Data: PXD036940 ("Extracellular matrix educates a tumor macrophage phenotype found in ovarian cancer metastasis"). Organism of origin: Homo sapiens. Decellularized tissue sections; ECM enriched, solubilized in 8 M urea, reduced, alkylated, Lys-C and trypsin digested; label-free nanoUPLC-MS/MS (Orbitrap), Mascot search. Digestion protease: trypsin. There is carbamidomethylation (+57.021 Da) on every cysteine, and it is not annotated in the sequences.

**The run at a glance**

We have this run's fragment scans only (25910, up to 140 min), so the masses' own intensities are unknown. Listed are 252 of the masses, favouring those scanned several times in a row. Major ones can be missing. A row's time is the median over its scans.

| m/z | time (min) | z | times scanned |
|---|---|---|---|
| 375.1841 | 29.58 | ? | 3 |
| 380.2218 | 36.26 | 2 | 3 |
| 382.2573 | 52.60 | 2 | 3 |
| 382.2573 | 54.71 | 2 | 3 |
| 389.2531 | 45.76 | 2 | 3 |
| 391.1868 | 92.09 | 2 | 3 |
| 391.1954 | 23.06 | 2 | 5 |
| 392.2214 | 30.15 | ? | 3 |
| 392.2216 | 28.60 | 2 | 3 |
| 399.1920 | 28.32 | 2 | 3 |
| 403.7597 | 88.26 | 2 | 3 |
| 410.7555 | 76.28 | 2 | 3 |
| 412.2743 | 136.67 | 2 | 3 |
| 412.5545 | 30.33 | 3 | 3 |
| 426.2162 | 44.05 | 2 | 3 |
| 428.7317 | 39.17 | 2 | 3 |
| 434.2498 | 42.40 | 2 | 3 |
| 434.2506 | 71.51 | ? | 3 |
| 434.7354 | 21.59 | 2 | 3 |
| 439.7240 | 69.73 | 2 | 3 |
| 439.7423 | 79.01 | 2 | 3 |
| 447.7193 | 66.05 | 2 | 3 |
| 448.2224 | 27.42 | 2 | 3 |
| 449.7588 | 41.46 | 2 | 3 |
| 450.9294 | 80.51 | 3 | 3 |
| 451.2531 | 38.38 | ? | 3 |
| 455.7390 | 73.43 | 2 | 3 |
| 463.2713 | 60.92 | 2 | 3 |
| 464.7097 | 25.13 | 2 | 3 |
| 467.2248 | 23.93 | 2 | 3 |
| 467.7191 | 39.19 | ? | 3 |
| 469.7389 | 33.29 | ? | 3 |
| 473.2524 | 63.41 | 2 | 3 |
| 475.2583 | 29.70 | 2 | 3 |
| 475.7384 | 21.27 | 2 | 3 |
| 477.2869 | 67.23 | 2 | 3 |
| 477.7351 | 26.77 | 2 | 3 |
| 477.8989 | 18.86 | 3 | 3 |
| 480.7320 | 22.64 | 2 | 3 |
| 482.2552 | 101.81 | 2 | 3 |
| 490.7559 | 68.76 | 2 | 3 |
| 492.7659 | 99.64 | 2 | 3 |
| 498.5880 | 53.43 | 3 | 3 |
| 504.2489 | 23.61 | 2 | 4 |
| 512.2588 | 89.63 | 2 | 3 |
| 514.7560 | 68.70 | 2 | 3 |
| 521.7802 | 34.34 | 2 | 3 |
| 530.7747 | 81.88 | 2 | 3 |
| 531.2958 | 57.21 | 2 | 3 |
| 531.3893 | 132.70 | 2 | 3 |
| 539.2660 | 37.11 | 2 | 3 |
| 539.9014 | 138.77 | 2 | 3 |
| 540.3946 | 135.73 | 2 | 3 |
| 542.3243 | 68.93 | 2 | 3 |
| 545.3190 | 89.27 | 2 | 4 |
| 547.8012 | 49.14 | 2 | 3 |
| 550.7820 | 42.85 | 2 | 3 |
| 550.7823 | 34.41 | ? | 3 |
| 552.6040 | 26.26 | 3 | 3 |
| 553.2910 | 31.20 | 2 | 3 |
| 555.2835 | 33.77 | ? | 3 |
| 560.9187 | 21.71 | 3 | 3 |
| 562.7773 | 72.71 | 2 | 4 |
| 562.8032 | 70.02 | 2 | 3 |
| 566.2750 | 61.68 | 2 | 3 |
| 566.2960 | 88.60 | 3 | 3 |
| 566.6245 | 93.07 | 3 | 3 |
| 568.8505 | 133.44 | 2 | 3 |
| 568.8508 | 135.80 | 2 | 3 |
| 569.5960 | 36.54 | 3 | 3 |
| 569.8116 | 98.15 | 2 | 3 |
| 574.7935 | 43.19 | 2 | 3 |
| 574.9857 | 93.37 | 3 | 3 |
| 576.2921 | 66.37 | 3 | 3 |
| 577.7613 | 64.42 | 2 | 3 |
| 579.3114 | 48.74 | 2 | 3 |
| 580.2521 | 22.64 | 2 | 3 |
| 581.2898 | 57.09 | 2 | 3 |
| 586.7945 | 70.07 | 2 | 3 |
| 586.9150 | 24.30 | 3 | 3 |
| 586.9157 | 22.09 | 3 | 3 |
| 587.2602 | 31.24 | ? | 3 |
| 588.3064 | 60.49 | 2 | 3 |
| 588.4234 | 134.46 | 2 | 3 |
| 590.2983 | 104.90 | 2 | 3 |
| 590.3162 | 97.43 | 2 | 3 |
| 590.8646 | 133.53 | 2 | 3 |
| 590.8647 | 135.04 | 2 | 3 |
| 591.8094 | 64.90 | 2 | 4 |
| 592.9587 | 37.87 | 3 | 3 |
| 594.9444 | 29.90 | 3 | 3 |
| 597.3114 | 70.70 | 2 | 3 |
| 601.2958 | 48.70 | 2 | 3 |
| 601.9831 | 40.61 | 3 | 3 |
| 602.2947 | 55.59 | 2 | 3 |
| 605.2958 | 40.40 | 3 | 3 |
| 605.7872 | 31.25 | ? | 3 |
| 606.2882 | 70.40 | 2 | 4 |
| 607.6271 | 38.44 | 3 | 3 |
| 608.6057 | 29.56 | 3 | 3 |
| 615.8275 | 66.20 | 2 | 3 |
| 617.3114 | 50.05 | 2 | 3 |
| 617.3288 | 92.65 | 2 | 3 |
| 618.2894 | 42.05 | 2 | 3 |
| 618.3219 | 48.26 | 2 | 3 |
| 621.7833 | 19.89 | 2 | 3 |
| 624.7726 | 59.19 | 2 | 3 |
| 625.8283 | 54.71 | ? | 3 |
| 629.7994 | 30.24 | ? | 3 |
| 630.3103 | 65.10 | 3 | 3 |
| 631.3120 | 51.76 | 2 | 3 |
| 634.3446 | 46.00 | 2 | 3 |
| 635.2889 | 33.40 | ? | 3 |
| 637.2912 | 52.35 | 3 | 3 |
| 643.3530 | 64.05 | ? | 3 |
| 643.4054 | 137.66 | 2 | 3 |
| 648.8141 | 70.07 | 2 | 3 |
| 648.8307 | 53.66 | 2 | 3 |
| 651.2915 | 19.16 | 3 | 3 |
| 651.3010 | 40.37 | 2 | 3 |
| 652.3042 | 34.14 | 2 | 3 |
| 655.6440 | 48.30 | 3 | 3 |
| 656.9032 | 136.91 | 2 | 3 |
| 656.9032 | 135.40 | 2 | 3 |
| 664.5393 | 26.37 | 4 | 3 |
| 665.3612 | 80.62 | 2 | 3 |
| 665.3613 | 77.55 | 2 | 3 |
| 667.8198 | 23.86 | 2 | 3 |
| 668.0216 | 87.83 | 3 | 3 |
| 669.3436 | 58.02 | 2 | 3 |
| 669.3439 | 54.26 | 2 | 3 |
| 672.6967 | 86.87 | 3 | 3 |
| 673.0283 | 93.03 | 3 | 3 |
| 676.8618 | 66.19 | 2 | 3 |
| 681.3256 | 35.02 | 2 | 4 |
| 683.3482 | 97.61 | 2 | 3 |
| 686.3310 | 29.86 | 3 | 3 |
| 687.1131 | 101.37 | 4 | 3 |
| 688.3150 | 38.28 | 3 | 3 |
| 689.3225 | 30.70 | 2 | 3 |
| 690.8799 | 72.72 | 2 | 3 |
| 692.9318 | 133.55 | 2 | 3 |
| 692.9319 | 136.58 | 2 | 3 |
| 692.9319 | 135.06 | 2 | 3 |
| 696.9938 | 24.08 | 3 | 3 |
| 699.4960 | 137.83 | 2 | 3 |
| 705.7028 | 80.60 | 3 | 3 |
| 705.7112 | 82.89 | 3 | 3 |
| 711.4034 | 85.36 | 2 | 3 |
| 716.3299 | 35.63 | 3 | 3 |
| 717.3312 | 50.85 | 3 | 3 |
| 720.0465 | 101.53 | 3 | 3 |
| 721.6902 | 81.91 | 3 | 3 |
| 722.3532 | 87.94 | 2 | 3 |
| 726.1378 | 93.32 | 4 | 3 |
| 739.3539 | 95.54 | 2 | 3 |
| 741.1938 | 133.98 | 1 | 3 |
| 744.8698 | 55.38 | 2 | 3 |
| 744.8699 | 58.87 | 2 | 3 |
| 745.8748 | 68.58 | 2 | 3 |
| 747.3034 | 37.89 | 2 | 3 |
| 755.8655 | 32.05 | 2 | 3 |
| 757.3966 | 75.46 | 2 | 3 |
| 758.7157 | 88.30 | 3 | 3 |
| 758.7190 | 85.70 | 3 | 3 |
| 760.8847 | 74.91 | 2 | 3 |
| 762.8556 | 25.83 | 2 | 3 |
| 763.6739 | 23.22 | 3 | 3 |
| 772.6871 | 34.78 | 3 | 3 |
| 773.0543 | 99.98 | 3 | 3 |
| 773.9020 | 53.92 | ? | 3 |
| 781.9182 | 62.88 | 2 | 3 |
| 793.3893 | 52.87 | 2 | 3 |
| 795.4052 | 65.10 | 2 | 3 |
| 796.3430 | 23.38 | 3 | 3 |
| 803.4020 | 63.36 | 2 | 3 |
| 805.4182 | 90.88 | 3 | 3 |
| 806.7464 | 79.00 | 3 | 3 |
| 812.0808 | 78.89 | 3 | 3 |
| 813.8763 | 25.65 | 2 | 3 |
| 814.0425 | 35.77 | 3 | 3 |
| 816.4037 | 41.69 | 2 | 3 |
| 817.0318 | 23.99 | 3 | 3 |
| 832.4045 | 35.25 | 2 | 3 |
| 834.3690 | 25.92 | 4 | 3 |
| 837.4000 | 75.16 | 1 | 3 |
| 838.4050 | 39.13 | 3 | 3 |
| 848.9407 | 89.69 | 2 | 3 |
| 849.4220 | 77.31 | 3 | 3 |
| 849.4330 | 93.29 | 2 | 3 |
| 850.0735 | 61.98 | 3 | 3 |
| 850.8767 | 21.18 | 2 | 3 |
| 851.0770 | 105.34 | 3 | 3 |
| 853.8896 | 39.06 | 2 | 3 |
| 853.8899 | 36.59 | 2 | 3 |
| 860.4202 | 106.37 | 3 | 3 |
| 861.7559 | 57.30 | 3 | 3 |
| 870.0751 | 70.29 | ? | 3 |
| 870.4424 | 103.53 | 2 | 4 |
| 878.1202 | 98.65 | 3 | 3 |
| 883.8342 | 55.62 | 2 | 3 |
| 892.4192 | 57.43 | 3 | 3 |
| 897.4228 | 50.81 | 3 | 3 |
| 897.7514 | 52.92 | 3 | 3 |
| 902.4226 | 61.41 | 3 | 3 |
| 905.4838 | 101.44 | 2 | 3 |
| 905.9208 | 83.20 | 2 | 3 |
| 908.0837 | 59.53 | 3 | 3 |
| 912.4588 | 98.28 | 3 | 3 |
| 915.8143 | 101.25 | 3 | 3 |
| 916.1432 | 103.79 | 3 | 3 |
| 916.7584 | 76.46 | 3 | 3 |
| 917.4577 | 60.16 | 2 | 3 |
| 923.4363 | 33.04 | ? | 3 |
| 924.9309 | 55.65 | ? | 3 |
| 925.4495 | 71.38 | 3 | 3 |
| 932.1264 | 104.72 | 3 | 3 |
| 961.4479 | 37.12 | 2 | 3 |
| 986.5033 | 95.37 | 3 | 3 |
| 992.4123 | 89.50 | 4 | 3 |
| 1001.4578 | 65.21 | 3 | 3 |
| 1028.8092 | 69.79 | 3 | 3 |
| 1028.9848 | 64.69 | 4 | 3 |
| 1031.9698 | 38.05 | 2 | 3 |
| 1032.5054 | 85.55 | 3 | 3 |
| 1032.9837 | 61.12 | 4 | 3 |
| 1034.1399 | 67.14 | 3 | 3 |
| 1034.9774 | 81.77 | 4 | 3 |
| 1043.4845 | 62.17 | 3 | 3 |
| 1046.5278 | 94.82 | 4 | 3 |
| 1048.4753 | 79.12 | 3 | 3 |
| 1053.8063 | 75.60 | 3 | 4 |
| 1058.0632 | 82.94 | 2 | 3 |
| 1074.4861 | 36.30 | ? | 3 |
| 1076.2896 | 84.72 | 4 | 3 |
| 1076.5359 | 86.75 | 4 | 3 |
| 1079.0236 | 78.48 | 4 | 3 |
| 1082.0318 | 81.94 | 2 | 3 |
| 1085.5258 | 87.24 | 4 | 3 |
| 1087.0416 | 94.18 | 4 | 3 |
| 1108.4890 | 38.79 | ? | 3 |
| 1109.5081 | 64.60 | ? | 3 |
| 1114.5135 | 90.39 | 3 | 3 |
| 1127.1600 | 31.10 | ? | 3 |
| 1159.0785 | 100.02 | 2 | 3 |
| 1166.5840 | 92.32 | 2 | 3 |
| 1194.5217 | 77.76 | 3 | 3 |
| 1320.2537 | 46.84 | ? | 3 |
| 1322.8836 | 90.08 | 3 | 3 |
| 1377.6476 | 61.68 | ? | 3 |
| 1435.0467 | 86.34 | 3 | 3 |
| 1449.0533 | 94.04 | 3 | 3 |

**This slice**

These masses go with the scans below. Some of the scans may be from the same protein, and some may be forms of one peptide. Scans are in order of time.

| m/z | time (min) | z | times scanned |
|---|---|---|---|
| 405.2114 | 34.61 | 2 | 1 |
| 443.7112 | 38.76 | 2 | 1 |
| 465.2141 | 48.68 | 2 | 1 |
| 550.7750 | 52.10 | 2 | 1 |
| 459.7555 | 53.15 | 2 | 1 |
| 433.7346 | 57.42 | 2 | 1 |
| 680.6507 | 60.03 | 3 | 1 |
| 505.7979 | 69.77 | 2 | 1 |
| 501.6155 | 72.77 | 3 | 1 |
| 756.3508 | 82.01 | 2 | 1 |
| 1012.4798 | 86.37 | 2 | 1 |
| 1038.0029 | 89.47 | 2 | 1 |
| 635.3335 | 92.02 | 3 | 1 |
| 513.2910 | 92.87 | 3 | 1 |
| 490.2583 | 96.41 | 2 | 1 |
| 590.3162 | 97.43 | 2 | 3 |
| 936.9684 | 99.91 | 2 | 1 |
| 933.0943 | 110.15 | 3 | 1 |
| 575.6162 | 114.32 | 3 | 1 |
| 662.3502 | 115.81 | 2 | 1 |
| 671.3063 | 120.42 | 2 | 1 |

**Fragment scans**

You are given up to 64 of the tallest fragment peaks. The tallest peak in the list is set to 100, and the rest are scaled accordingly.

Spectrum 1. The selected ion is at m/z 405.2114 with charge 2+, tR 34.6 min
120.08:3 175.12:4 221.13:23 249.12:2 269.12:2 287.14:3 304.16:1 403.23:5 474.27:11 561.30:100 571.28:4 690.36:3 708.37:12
Ions assigned:
| m/z | ion |
|---|---|
| 175.12 | y1 |
| 304.16 | y2 |
| 403.23 | y3 |
| 474.27 | y4 |
| 561.30 | y5 |
| 708.37 | y6 |
| 249.12 | b2 |
| 287.14 | y2-NH3 |
| 690.36 | y6-H2O |
| 221.13 | a2 |
| 120.08 | imm. F |
Top hit: TFSAVER
Confidence in the match: secure
Source protein: Dermatopontin (DPT, Q07507)

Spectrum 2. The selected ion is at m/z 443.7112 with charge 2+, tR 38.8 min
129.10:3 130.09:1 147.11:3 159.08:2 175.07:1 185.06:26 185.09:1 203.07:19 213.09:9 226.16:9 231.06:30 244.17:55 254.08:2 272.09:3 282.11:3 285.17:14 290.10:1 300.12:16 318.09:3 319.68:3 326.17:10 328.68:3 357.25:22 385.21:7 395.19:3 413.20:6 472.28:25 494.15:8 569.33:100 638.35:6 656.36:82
Ions assigned:
| m/z | ion |
|---|---|
| 147.11 | y1 |
| 244.17 | y2 |
| 357.25 | y3 |
| 472.28 | y4 |
| 569.33 | y5 |
| 285.17 | y5++ |
| 656.36 | y6 |
| 328.68 | y6++ |
| 231.06 | b2 |
| 318.09 | b3 |
| 129.10 | y1-H2O |
| 130.09 | y1-NH3 |
| 226.16 | y2-H2O |
| 638.35 | y6-H2O |
| 319.68 | y6-H2O++ |
| 203.07 | a2 |
| 290.10 | a3 |
| 185.09 | internal SP |
| 213.09 | internal PD |
| 282.11 | internal DSP-H2O |
| 300.12 | internal DSP |
| 326.17 | internal PDL |
| 413.20 | internal SPDL |
Top hit: DDSPDLPK
Confidence in the match: secure
Source protein: Albumin (ALB, P02769, Bos taurus), a common contaminant

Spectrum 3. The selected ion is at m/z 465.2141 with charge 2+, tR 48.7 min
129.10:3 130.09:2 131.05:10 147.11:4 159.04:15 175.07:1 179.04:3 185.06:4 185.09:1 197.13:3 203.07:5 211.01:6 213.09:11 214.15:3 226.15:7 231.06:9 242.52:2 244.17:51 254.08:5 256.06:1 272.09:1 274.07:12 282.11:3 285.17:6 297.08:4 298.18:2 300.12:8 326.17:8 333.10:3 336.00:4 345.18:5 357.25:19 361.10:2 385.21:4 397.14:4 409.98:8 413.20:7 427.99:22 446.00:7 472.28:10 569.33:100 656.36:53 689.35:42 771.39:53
Compared with scan 2, this peptide measures about 43.01 Da heavier. The peaks in common include that scan's y1, y2, y3, y4, y5, y5++ and y6. Shifted by that mass: that scan's b2 to 274.07, b3 to 361.10.
Ions assigned:
| m/z | ion |
|---|---|
| 147.11 | y1 |
| 244.17 | y2 |
| 357.25 | y3 |
| 472.28 | y4 |
| 569.33 | y5 |
| 285.17 | y5++ |
| 656.36 | y6 |
| 771.39 | y7 |
| 159.04 | b1 |
| 274.07 | b2 |
| 361.10 | b3 |
| 129.10 | y1-H2O |
| 130.09 | y1-NH3 |
| 226.15 | y2-H2O |
| 256.06 | b2-H2O |
| 131.05 | a1 |
| 333.10 | a3 |
| 175.07 | internal DS-CO |
| 185.06 | internal DS-H2O |
| 185.09 | internal SP |
| 203.07 | internal DS |
| 213.09 | internal PD |
| 282.11 | internal DSP-H2O |
| 300.12 | internal DSP |
| 326.17 | internal PDL |
| 413.20 | internal SPDL |
Top hit: [Carbamyl]-DDSPDLPK
Confidence in the match: probable
Source protein: Albumin (ALB, P02769, Bos taurus), a common contaminant

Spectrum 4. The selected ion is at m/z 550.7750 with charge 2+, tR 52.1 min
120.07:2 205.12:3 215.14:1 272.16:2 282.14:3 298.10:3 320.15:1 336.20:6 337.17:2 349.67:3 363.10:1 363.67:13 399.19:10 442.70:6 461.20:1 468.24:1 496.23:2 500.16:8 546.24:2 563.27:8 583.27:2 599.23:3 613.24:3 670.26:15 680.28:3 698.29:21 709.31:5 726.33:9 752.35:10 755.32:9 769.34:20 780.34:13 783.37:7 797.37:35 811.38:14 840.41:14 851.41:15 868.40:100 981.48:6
Ions assigned:
| m/z | ion |
|---|---|
| 120.07 | y1 |
| 336.20 | b3 |
| 496.23 | b4 |
| 583.27 | b5 |
| 698.29 | b6 |
| 811.38 | b7 |
| 868.40 | b8 |
| 981.48 | b9 |
| 215.14 | y2-H2O |
| 272.16 | y3-H2O |
| 442.70 | y8-H2O++ |
| 680.28 | b6-H2O |
| 468.24 | a4 |
| 840.41 | a8 |
| 298.10 | internal HC |
| 363.10 | internal CSD |
| 500.16 | internal HCSD |
Top hit: VVHCSDLGLT
Confidence in the match: secure
Source protein: Asporin (ASPN, Q9BXN1)

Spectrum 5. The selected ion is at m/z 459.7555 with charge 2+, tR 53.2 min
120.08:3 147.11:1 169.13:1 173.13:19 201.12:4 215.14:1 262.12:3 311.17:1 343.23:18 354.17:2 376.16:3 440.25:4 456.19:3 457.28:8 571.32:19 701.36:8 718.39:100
Ions assigned:
| m/z | ion |
|---|---|
| 147.11 | y1 |
| 343.23 | y3 |
| 457.28 | y4 |
| 571.32 | y5 |
| 718.39 | y6 |
| 201.12 | b2 |
| 440.25 | y4-NH3 |
| 701.36 | y6-NH3 |
| 173.13 | a2 |
| 262.12 | internal FN |
| 311.17 | internal NPV |
| 376.16 | internal FNN |
| 120.08 | imm. F |
Top hit: SLFNNPVK
Confidence in the match: secure
Source protein: Asporin (ASPN, Q9BXN1)

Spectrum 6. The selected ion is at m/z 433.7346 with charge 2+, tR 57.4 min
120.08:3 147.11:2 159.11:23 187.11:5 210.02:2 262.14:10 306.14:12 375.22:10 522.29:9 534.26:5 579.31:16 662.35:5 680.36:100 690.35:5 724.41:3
Ions assigned:
| m/z | ion |
|---|---|
| 147.11 | y1 |
| 262.14 | y2 |
| 375.22 | y3 |
| 522.29 | y4 |
| 579.31 | y5 |
| 680.36 | y6 |
| 187.11 | b2 |
| 662.35 | y6-H2O |
| 159.11 | a2 |
| 306.14 | internal TGF |
| 120.08 | imm. F |
Top hit: SVTGFLDK
Confidence in the match: secure
Source protein: Unconventional myosin-Ic (MYO1C, O00159)

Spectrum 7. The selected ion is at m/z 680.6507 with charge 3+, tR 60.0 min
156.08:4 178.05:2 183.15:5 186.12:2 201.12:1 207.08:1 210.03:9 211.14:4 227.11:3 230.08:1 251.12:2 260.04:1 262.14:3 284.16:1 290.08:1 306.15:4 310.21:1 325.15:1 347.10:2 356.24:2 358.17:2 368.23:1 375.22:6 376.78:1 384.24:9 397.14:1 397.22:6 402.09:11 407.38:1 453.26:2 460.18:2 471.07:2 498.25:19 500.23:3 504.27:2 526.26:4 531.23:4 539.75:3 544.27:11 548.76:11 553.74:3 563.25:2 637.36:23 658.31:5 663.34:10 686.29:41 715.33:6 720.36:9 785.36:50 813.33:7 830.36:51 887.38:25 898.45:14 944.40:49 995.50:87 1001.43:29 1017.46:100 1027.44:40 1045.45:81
Ions assigned:
| m/z | ion |
|---|---|
| 156.08 | y1 |
| 227.11 | y2 |
| 397.22 | y4 |
| 526.26 | y5 |
| 686.29 | y6 |
| 785.36 | y7 |
| 898.45 | y8 |
| 995.50 | y9 |
| 498.25 | y9++ |
| 384.24 | b4 |
| 544.27 | b5 |
| 658.31 | b6 |
| 715.33 | b7 |
| 358.17 | b7++ |
| 830.36 | b8 |
| 887.38 | b9 |
| 944.40 | b10 |
| 1045.45 | b11 |
| 813.33 | b8-NH3 |
| 1027.44 | b11-H2O |
| 356.24 | a4 |
| 1017.46 | a11 |
| 183.15 | internal PL-CO |
| 211.14 | internal PL |
| 230.08 | internal GDG |
| 290.08 | internal CE |
| 310.21 | internal PLV |
| 347.10 | internal CEG |
| 460.18 | internal CEGL |
Top hit: RGGICNGDGGTPLVCEGLAH
Confidence in the match: secure
Source protein: Azurocidin (AZU1, P20160)

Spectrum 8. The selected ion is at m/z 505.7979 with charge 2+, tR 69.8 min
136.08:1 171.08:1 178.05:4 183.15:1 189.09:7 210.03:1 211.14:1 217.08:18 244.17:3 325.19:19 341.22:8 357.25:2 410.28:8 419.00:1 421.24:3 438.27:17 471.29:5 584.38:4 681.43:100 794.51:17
Ions assigned:
| m/z | ion |
|---|---|
| 244.17 | y2 |
| 357.25 | y3 |
| 471.29 | y4 |
| 584.38 | y5 |
| 681.43 | y6 |
| 341.22 | y6++ |
| 794.51 | y7 |
| 217.08 | b2 |
| 189.09 | a2 |
| 183.15 | internal IP-CO |
| 211.14 | internal IP |
| 325.19 | internal PLN |
| 438.27 | internal IPLN |
Top hit: SEIPLNLPK
Confidence in the match: secure
Source protein: Asporin (ASPN, Q9BXN1)

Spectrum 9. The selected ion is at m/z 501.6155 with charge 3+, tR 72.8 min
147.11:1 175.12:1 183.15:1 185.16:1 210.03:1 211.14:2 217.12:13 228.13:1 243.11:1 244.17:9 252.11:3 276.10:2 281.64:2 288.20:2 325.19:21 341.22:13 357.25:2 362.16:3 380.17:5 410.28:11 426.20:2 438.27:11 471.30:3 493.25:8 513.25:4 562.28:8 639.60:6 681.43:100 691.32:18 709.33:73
Compared with scan 8, this peptide measures about 492.24 Da heavier. Recurring here: scan 8's y2, y3, y6 and y6++. Moved by the same mass: that scan's b2 to 709.33 (b6 here).
Ions assigned:
| m/z | ion |
|---|---|
| 147.11 | y1 |
| 244.17 | y2 |
| 357.25 | y3 |
| 681.43 | y6 |
| 341.22 | y6++ |
| 252.11 | b2 |
| 380.17 | b3 |
| 493.25 | b4 |
| 709.33 | b6 |
| 362.16 | b3-H2O |
| 562.28 | b5-H2O |
| 281.64 | b5-H2O++ |
| 691.32 | b6-H2O |
| 183.15 | internal IP-CO |
| 211.14 | internal IP |
| 228.13 | internal LN |
| 243.11 | internal NQ |
| 325.19 | internal PLN |
| 438.27 | internal IPLN |
Top hit: HNQLSEIPLNLPK
Confidence in the match: secure
Source protein: Asporin (ASPN, Q9BXN1)

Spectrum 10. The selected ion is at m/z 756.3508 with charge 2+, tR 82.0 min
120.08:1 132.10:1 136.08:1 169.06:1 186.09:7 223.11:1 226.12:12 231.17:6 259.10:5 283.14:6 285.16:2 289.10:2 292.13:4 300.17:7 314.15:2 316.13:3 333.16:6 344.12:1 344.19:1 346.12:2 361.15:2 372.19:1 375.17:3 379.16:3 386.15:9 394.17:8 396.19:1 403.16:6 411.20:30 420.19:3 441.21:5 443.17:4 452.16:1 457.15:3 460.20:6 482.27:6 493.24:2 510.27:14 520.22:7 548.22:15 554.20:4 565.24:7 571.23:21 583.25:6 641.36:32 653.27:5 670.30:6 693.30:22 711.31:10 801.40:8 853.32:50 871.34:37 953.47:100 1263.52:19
Ions assigned:
| m/z | ion |
|---|---|
| 132.10 | y1 |
| 231.17 | y2 |
| 641.36 | y6 |
| 801.40 | y7 |
| 186.09 | b2 |
| 333.16 | b3 |
| 420.19 | b4 |
| 583.25 | b5 |
| 711.31 | b6 |
| 871.34 | b7 |
| 169.06 | b2-NH3 |
| 316.13 | b3-NH3 |
| 403.16 | b4-NH3 |
| 565.24 | b5-H2O |
| 693.30 | b6-H2O |
| 853.32 | b7-H2O |
| 1263.52 | b11-H2O |
| 226.12 | internal PQ |
| 283.14 | internal PQG |
| 285.16 | internal GQV |
| 289.10 | internal QC |
| 292.13 | internal YQ |
| 314.15 | internal QGQ |
| 361.15 | internal SYQ-H2O |
| 379.16 | internal SYQ |
| 386.15 | internal QCP |
| 411.20 | internal PQGQ |
| 443.17 | internal CPQG |
| 452.16 | internal YQC |
| 510.27 | internal PQGQV |
| 120.08 | imm. F |
| 136.08 | imm. Y |
Top hit: QGFSYQCPQGQVI
Confidence in the match: secure
Source protein: Dermatopontin (DPT, Q07507)

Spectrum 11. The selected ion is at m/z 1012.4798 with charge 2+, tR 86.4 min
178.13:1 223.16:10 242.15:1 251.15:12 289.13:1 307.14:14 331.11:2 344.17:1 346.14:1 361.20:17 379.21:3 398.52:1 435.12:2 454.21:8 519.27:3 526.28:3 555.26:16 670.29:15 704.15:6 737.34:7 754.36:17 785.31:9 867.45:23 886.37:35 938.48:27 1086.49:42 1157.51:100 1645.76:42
Ions assigned:
| m/z | ion |
|---|---|
| 307.14 | y2 |
| 454.21 | y3 |
| 555.26 | y4 |
| 670.29 | y5 |
| 785.31 | y6 |
| 886.37 | y7 |
| 1086.49 | y9 |
| 1157.51 | y10 |
| 1645.76 | y14 |
| 251.15 | b2 |
| 379.21 | b3 |
| 526.28 | b4 |
| 754.36 | b6 |
| 867.45 | b7 |
| 938.48 | b8 |
| 289.13 | y2-H2O |
| 361.20 | b3-H2O |
| 737.34 | b6-NH3 |
| 223.16 | a2 |
| 242.15 | internal LQ |
Top hit: HLQFNNIASITDDTFCK
Confidence in the match: secure
Source protein: Mimecan (OGN, P20774)

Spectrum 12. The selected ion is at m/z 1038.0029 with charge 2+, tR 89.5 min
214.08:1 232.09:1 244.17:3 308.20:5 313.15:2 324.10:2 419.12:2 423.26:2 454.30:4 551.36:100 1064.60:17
Ions assigned:
| m/z | ion |
|---|---|
| 244.17 | y2 |
| 454.30 | y4 |
| 551.36 | y5 |
| 1064.60 | y10 |
| 232.09 | b3 |
| 214.08 | b3-H2O |
| 313.15 | b4-H2O |
| 308.20 | internal PPL |
| 324.10 | internal YC |
| 419.12 | internal CEE |
Top hit: SGSVYCEEVDIDAVPPLPK
Confidence in the match: probable
Source protein: Mimecan (OGN, P20774)

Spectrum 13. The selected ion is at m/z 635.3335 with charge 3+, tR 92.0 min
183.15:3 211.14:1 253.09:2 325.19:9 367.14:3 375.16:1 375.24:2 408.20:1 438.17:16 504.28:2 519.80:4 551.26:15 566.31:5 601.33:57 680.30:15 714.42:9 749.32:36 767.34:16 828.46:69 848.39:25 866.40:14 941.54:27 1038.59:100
Ions assigned:
| m/z | ion |
|---|---|
| 375.24 | y3 |
| 504.28 | y4 |
| 601.33 | y5 |
| 714.42 | y6 |
| 828.46 | y7 |
| 941.54 | y8 |
| 1038.59 | y9 |
| 519.80 | y9++ |
| 253.09 | b2 |
| 367.14 | b3 |
| 438.17 | b4 |
| 551.26 | b5 |
| 680.30 | b6 |
| 767.34 | b7 |
| 866.40 | b8 |
| 749.32 | b7-H2O |
| 375.16 | b7-H2O++ |
| 848.39 | b8-H2O |
| 183.15 | internal PL-CO |
| 211.14 | internal PL |
| 325.19 | internal PLN |
Top hit: DHNALESVPLNLPESLR
Confidence in the match: secure
Source protein: Mimecan (OGN, P20774)

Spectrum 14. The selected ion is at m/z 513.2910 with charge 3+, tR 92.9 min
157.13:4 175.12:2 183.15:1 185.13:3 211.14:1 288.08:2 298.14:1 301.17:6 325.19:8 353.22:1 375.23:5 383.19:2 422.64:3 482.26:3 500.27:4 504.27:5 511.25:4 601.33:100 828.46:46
Compared with scan 13, this peptide measures about 366.13 Da lighter. The peaks in common include that scan's y3, y4, y5 and y7. Moved by the same mass: scan 13's b5 to 185.13 (b2 here), b8 to 500.27 (b5 here).
Ions assigned:
| m/z | ion |
|---|---|
| 175.12 | y1 |
| 375.23 | y3 |
| 504.27 | y4 |
| 601.33 | y5 |
| 301.17 | y5++ |
| 828.46 | y7 |
| 185.13 | b2 |
| 500.27 | b5 |
| 383.19 | b4-H2O |
| 482.26 | b5-H2O |
| 157.13 | a2 |
| 183.15 | internal PL-CO |
| 211.14 | internal PL |
| 325.19 | internal PLN |
Top hit: ALESVPLNLPESLR
Confidence in the match: secure
Source protein: Mimecan (OGN, P20774)

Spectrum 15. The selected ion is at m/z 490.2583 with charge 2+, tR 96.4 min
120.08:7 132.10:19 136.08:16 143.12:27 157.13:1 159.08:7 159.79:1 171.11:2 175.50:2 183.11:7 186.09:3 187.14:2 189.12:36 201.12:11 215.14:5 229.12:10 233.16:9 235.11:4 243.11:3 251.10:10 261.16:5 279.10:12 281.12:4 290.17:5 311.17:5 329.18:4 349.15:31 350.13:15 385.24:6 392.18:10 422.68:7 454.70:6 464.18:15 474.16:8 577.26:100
Ions assigned:
| m/z | ion |
|---|---|
| 132.10 | y1 |
| 189.12 | y2 |
| 290.17 | y3 |
| 229.12 | b2 |
| 392.18 | b3 |
| 577.26 | b5 |
| 171.11 | y2-H2O |
| 385.24 | y4-H2O |
| 201.12 | a2 |
| 159.08 | internal TG |
| 186.09 | internal AN |
| 187.14 | internal LT-CO |
| 215.14 | internal LT |
| 235.11 | internal YA |
| 251.10 | internal DY-CO |
| 279.10 | internal DY |
| 311.17 | internal NLT-H2O |
| 329.18 | internal NLT |
| 349.15 | internal YAN |
| 350.13 | internal DYA |
| 464.18 | internal DYAN |
| 136.08 | imm. Y |
Top hit: IDYANLTGI
Confidence in the match: secure
Source protein: Unconventional myosin-Ic (MYO1C, O00159)

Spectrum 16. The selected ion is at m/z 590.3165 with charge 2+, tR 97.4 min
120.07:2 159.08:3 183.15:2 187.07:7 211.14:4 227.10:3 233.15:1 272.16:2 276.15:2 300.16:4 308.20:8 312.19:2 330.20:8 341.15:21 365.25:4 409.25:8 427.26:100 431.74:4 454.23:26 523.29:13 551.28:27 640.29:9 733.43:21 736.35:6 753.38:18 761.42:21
Ions assigned:
| m/z | ion |
|---|---|
| 120.07 | y1 |
| 233.15 | y2 |
| 330.20 | y3 |
| 427.26 | y4 |
| 187.07 | b2 |
| 300.16 | b3 |
| 640.29 | b6 |
| 753.38 | b7 |
| 312.19 | y3-H2O |
| 409.25 | y4-H2O |
| 736.35 | b7-NH3 |
| 159.08 | a2 |
| 272.16 | a3 |
| 183.15 | internal IP-CO |
| 211.14 | internal IP |
| 227.10 | internal PE |
| 308.20 | internal LPP |
| 341.15 | internal PEN |
| 454.23 | internal IPEN |
| 551.28 | internal PENLP |
Top hit: DAIPENLPPLT
Confidence in the match: secure
Source protein: Albumin (ALB, P02769, Bos taurus), a common contaminant

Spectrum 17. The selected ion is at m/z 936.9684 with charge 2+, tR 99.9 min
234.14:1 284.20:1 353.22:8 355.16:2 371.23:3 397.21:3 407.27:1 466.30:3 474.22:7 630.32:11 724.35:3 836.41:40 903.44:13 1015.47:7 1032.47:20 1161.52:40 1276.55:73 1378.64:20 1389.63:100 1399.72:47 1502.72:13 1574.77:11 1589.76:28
Ions assigned:
| m/z | ion |
|---|---|
| 474.22 | y5 |
| 630.32 | y6 |
| 903.44 | y8 |
| 1032.47 | y9 |
| 1161.52 | y10 |
| 1276.55 | y11 |
| 1389.63 | y12 |
| 1502.72 | y13 |
| 1589.76 | y14 |
| 284.20 | b3 |
| 371.23 | b4 |
| 1399.72 | b12 |
| 353.22 | b4-H2O |
| 466.30 | b5-H2O |
| 355.16 | internal PGEA |
Top hit: GIISILDEECLRPGEAT
Confidence in the match: secure
Source protein: Unconventional myosin-Ic (MYO1C, O00159)

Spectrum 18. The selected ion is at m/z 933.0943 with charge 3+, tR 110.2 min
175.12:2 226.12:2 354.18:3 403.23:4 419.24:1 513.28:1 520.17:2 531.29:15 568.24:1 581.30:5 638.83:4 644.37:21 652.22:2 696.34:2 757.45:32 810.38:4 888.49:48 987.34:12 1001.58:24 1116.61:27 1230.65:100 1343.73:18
Ions assigned:
| m/z | ion |
|---|---|
| 175.12 | y1 |
| 403.23 | y3 |
| 531.29 | y4 |
| 644.37 | y5 |
| 757.45 | y6 |
| 888.49 | y7 |
| 1001.58 | y8 |
| 1116.61 | y9 |
| 1230.65 | y10 |
| 1343.73 | y11 |
| 652.22 | b6 |
| 513.28 | y4-H2O |
| 520.17 | b5-H2O |
| 226.12 | internal PQ |
| 354.18 | internal PQQ |
| 581.30 | internal PQQNL |
Top hit: SSM[Oxidation]SENGYDPQQNLNDLMLLQLDR
Confidence in the match: secure
Source protein: Azurocidin (AZU1, P20160)

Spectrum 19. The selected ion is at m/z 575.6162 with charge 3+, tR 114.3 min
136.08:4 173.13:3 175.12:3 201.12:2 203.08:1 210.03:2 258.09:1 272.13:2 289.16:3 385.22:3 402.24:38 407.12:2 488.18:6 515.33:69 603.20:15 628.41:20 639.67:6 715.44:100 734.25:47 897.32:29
Ions assigned:
| m/z | ion |
|---|---|
| 175.12 | y1 |
| 289.16 | y2 |
| 402.24 | y3 |
| 515.33 | y4 |
| 628.41 | y5 |
| 715.44 | y6 |
| 734.25 | b6 |
| 897.32 | b7 |
| 272.13 | y2-NH3 |
| 385.22 | y3-NH3 |
| 173.13 | internal LS-CO |
| 201.12 | internal LS |
| 258.09 | internal PC |
| 488.18 | internal PCTE |
| 603.20 | internal PCTED |
| 136.08 | imm. Y |
Top hit: MPCTEDYLSLILNR
Confidence in the match: secure
Source protein: Albumin (ALB, P02769, Bos taurus), a common contaminant

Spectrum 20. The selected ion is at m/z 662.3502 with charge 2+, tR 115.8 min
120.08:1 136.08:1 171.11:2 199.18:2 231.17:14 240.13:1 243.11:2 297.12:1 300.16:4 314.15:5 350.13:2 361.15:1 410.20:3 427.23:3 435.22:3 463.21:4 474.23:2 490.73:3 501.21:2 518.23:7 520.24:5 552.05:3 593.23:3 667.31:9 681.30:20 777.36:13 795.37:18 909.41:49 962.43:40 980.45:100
Ions assigned:
| m/z | ion |
|---|---|
| 231.17 | y2 |
| 171.11 | b2 |
| 300.16 | b3 |
| 463.21 | b4 |
| 520.24 | b5 |
| 667.31 | b6 |
| 795.37 | b7 |
| 909.41 | b8 |
| 980.45 | b9 |
| 777.36 | b7-H2O |
| 962.43 | b9-H2O |
| 435.22 | a4 |
| 243.11 | internal QN |
| 314.15 | internal QNA |
| 350.13 | internal GEY |
| 427.23 | internal QNAL |
| 120.08 | imm. F |
| 136.08 | imm. Y |
Top hit: LGEYGFQNALIV
Confidence in the match: secure
Source protein: Albumin (ALB, P02769, Bos taurus), a common contaminant

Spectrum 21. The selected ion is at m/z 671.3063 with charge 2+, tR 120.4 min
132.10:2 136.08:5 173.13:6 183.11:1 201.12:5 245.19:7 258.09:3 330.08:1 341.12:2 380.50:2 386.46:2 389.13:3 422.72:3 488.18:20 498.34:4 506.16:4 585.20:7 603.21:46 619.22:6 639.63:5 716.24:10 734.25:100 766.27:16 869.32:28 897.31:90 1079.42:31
Relative to scan 19, the neutral mass is about 383.23 Da lighter. The peaks in common include scan 19's b6 and b7. Moved by the same mass: scan 19's y4 to 132.10 (y1 here), y5 to 245.19 (y2 here).
Ions assigned:
| m/z | ion |
|---|---|
| 132.10 | y1 |
| 245.19 | y2 |
| 389.13 | b3 |
| 619.22 | b5 |
| 734.25 | b6 |
| 897.31 | b7 |
| 716.24 | b6-H2O |
| 1079.42 | b9-H2O |
| 869.32 | a7 |
| 173.13 | internal LS-CO |
| 183.11 | internal LS-H2O |
| 201.12 | internal LS |
| 258.09 | internal PC |
| 488.18 | internal PCTE |
| 506.16 | internal CTED |
| 603.21 | internal PCTED |
| 766.27 | internal PCTEDY |
| 136.08 | imm. Y |
Top hit: MPCTEDYLSLI
Confidence in the match: secure
Source protein: Albumin (ALB, P02769, Bos taurus), a common contaminant

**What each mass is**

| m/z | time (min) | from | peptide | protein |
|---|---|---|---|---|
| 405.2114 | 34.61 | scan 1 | TFSAVER | DPT |
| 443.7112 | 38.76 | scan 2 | DDSPDLPK | ALB of Bos taurus, a contaminant |
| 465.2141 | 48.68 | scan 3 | [Carbamyl]-DDSPDLPK | ALB of Bos taurus, a contaminant |
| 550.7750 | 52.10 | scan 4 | VVHCSDLGLT | ASPN |
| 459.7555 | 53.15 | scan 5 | SLFNNPVK | ASPN |
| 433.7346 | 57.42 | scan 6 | SVTGFLDK | MYO1C |
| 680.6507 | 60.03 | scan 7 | RGGICNGDGGTPLVCEGLAH | AZU1 |
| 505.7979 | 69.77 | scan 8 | SEIPLNLPK | ASPN |
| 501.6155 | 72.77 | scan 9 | HNQLSEIPLNLPK | ASPN |
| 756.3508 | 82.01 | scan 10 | QGFSYQCPQGQVI | DPT |
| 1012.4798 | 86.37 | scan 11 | HLQFNNIASITDDTFCK | OGN |
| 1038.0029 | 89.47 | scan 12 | SGSVYCEEVDIDAVPPLPK | OGN |
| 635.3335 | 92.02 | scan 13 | DHNALESVPLNLPESLR | OGN |
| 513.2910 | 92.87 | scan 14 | ALESVPLNLPESLR | OGN |
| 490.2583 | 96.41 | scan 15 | IDYANLTGI | MYO1C |
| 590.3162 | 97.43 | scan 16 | DAIPENLPPLT | ALB of Bos taurus, a contaminant |
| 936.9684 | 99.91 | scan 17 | GIISILDEECLRPGEAT | MYO1C |
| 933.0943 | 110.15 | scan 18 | SSM[Oxidation]SENGYDPQQNLNDLMLLQLDR | AZU1 |
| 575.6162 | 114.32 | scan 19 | MPCTEDYLSLILNR | ALB of Bos taurus, a contaminant |
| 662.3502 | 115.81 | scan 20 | LGEYGFQNALIV | ALB of Bos taurus, a contaminant |
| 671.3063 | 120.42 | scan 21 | MPCTEDYLSLI | ALB of Bos taurus, a contaminant |

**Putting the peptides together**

- Scans 1 and 10: 2 peptides of Dermatopontin (DPT, Q07507). These scans cover residues 44-56 and 174-180 of its 201 residues.
- Scans 2, 3, 16, 19, 20 and 21: 5 peptides of Albumin (ALB, P02769, Bos taurus), a common contaminant. These scans cover residues 131-138, 319-329, 421-432 and 469-482 of its 607 residues.
- Scans 4, 5, 8 and 9: 4 peptides of Asporin (ASPN, Q9BXN1). These scans cover residues 85-94, 159-171 and 348-355 of its 380 residues.
- Scans 6, 15 and 17: 3 peptides of Unconventional myosin-Ic (MYO1C, O00159). These scans cover residues 489-505, 554-561 and 959-967 of its 1063 residues.
- Scans 7 and 18: 2 peptides of Azurocidin (AZU1, P20160). These scans cover residues 100-123 and 193-212 of its 251 residues.
- Scans 11, 12, 13 and 14: 4 peptides of Mimecan (OGN, P20774). These scans cover residues 101-119, 221-237 and 240-256 of its 298 residues.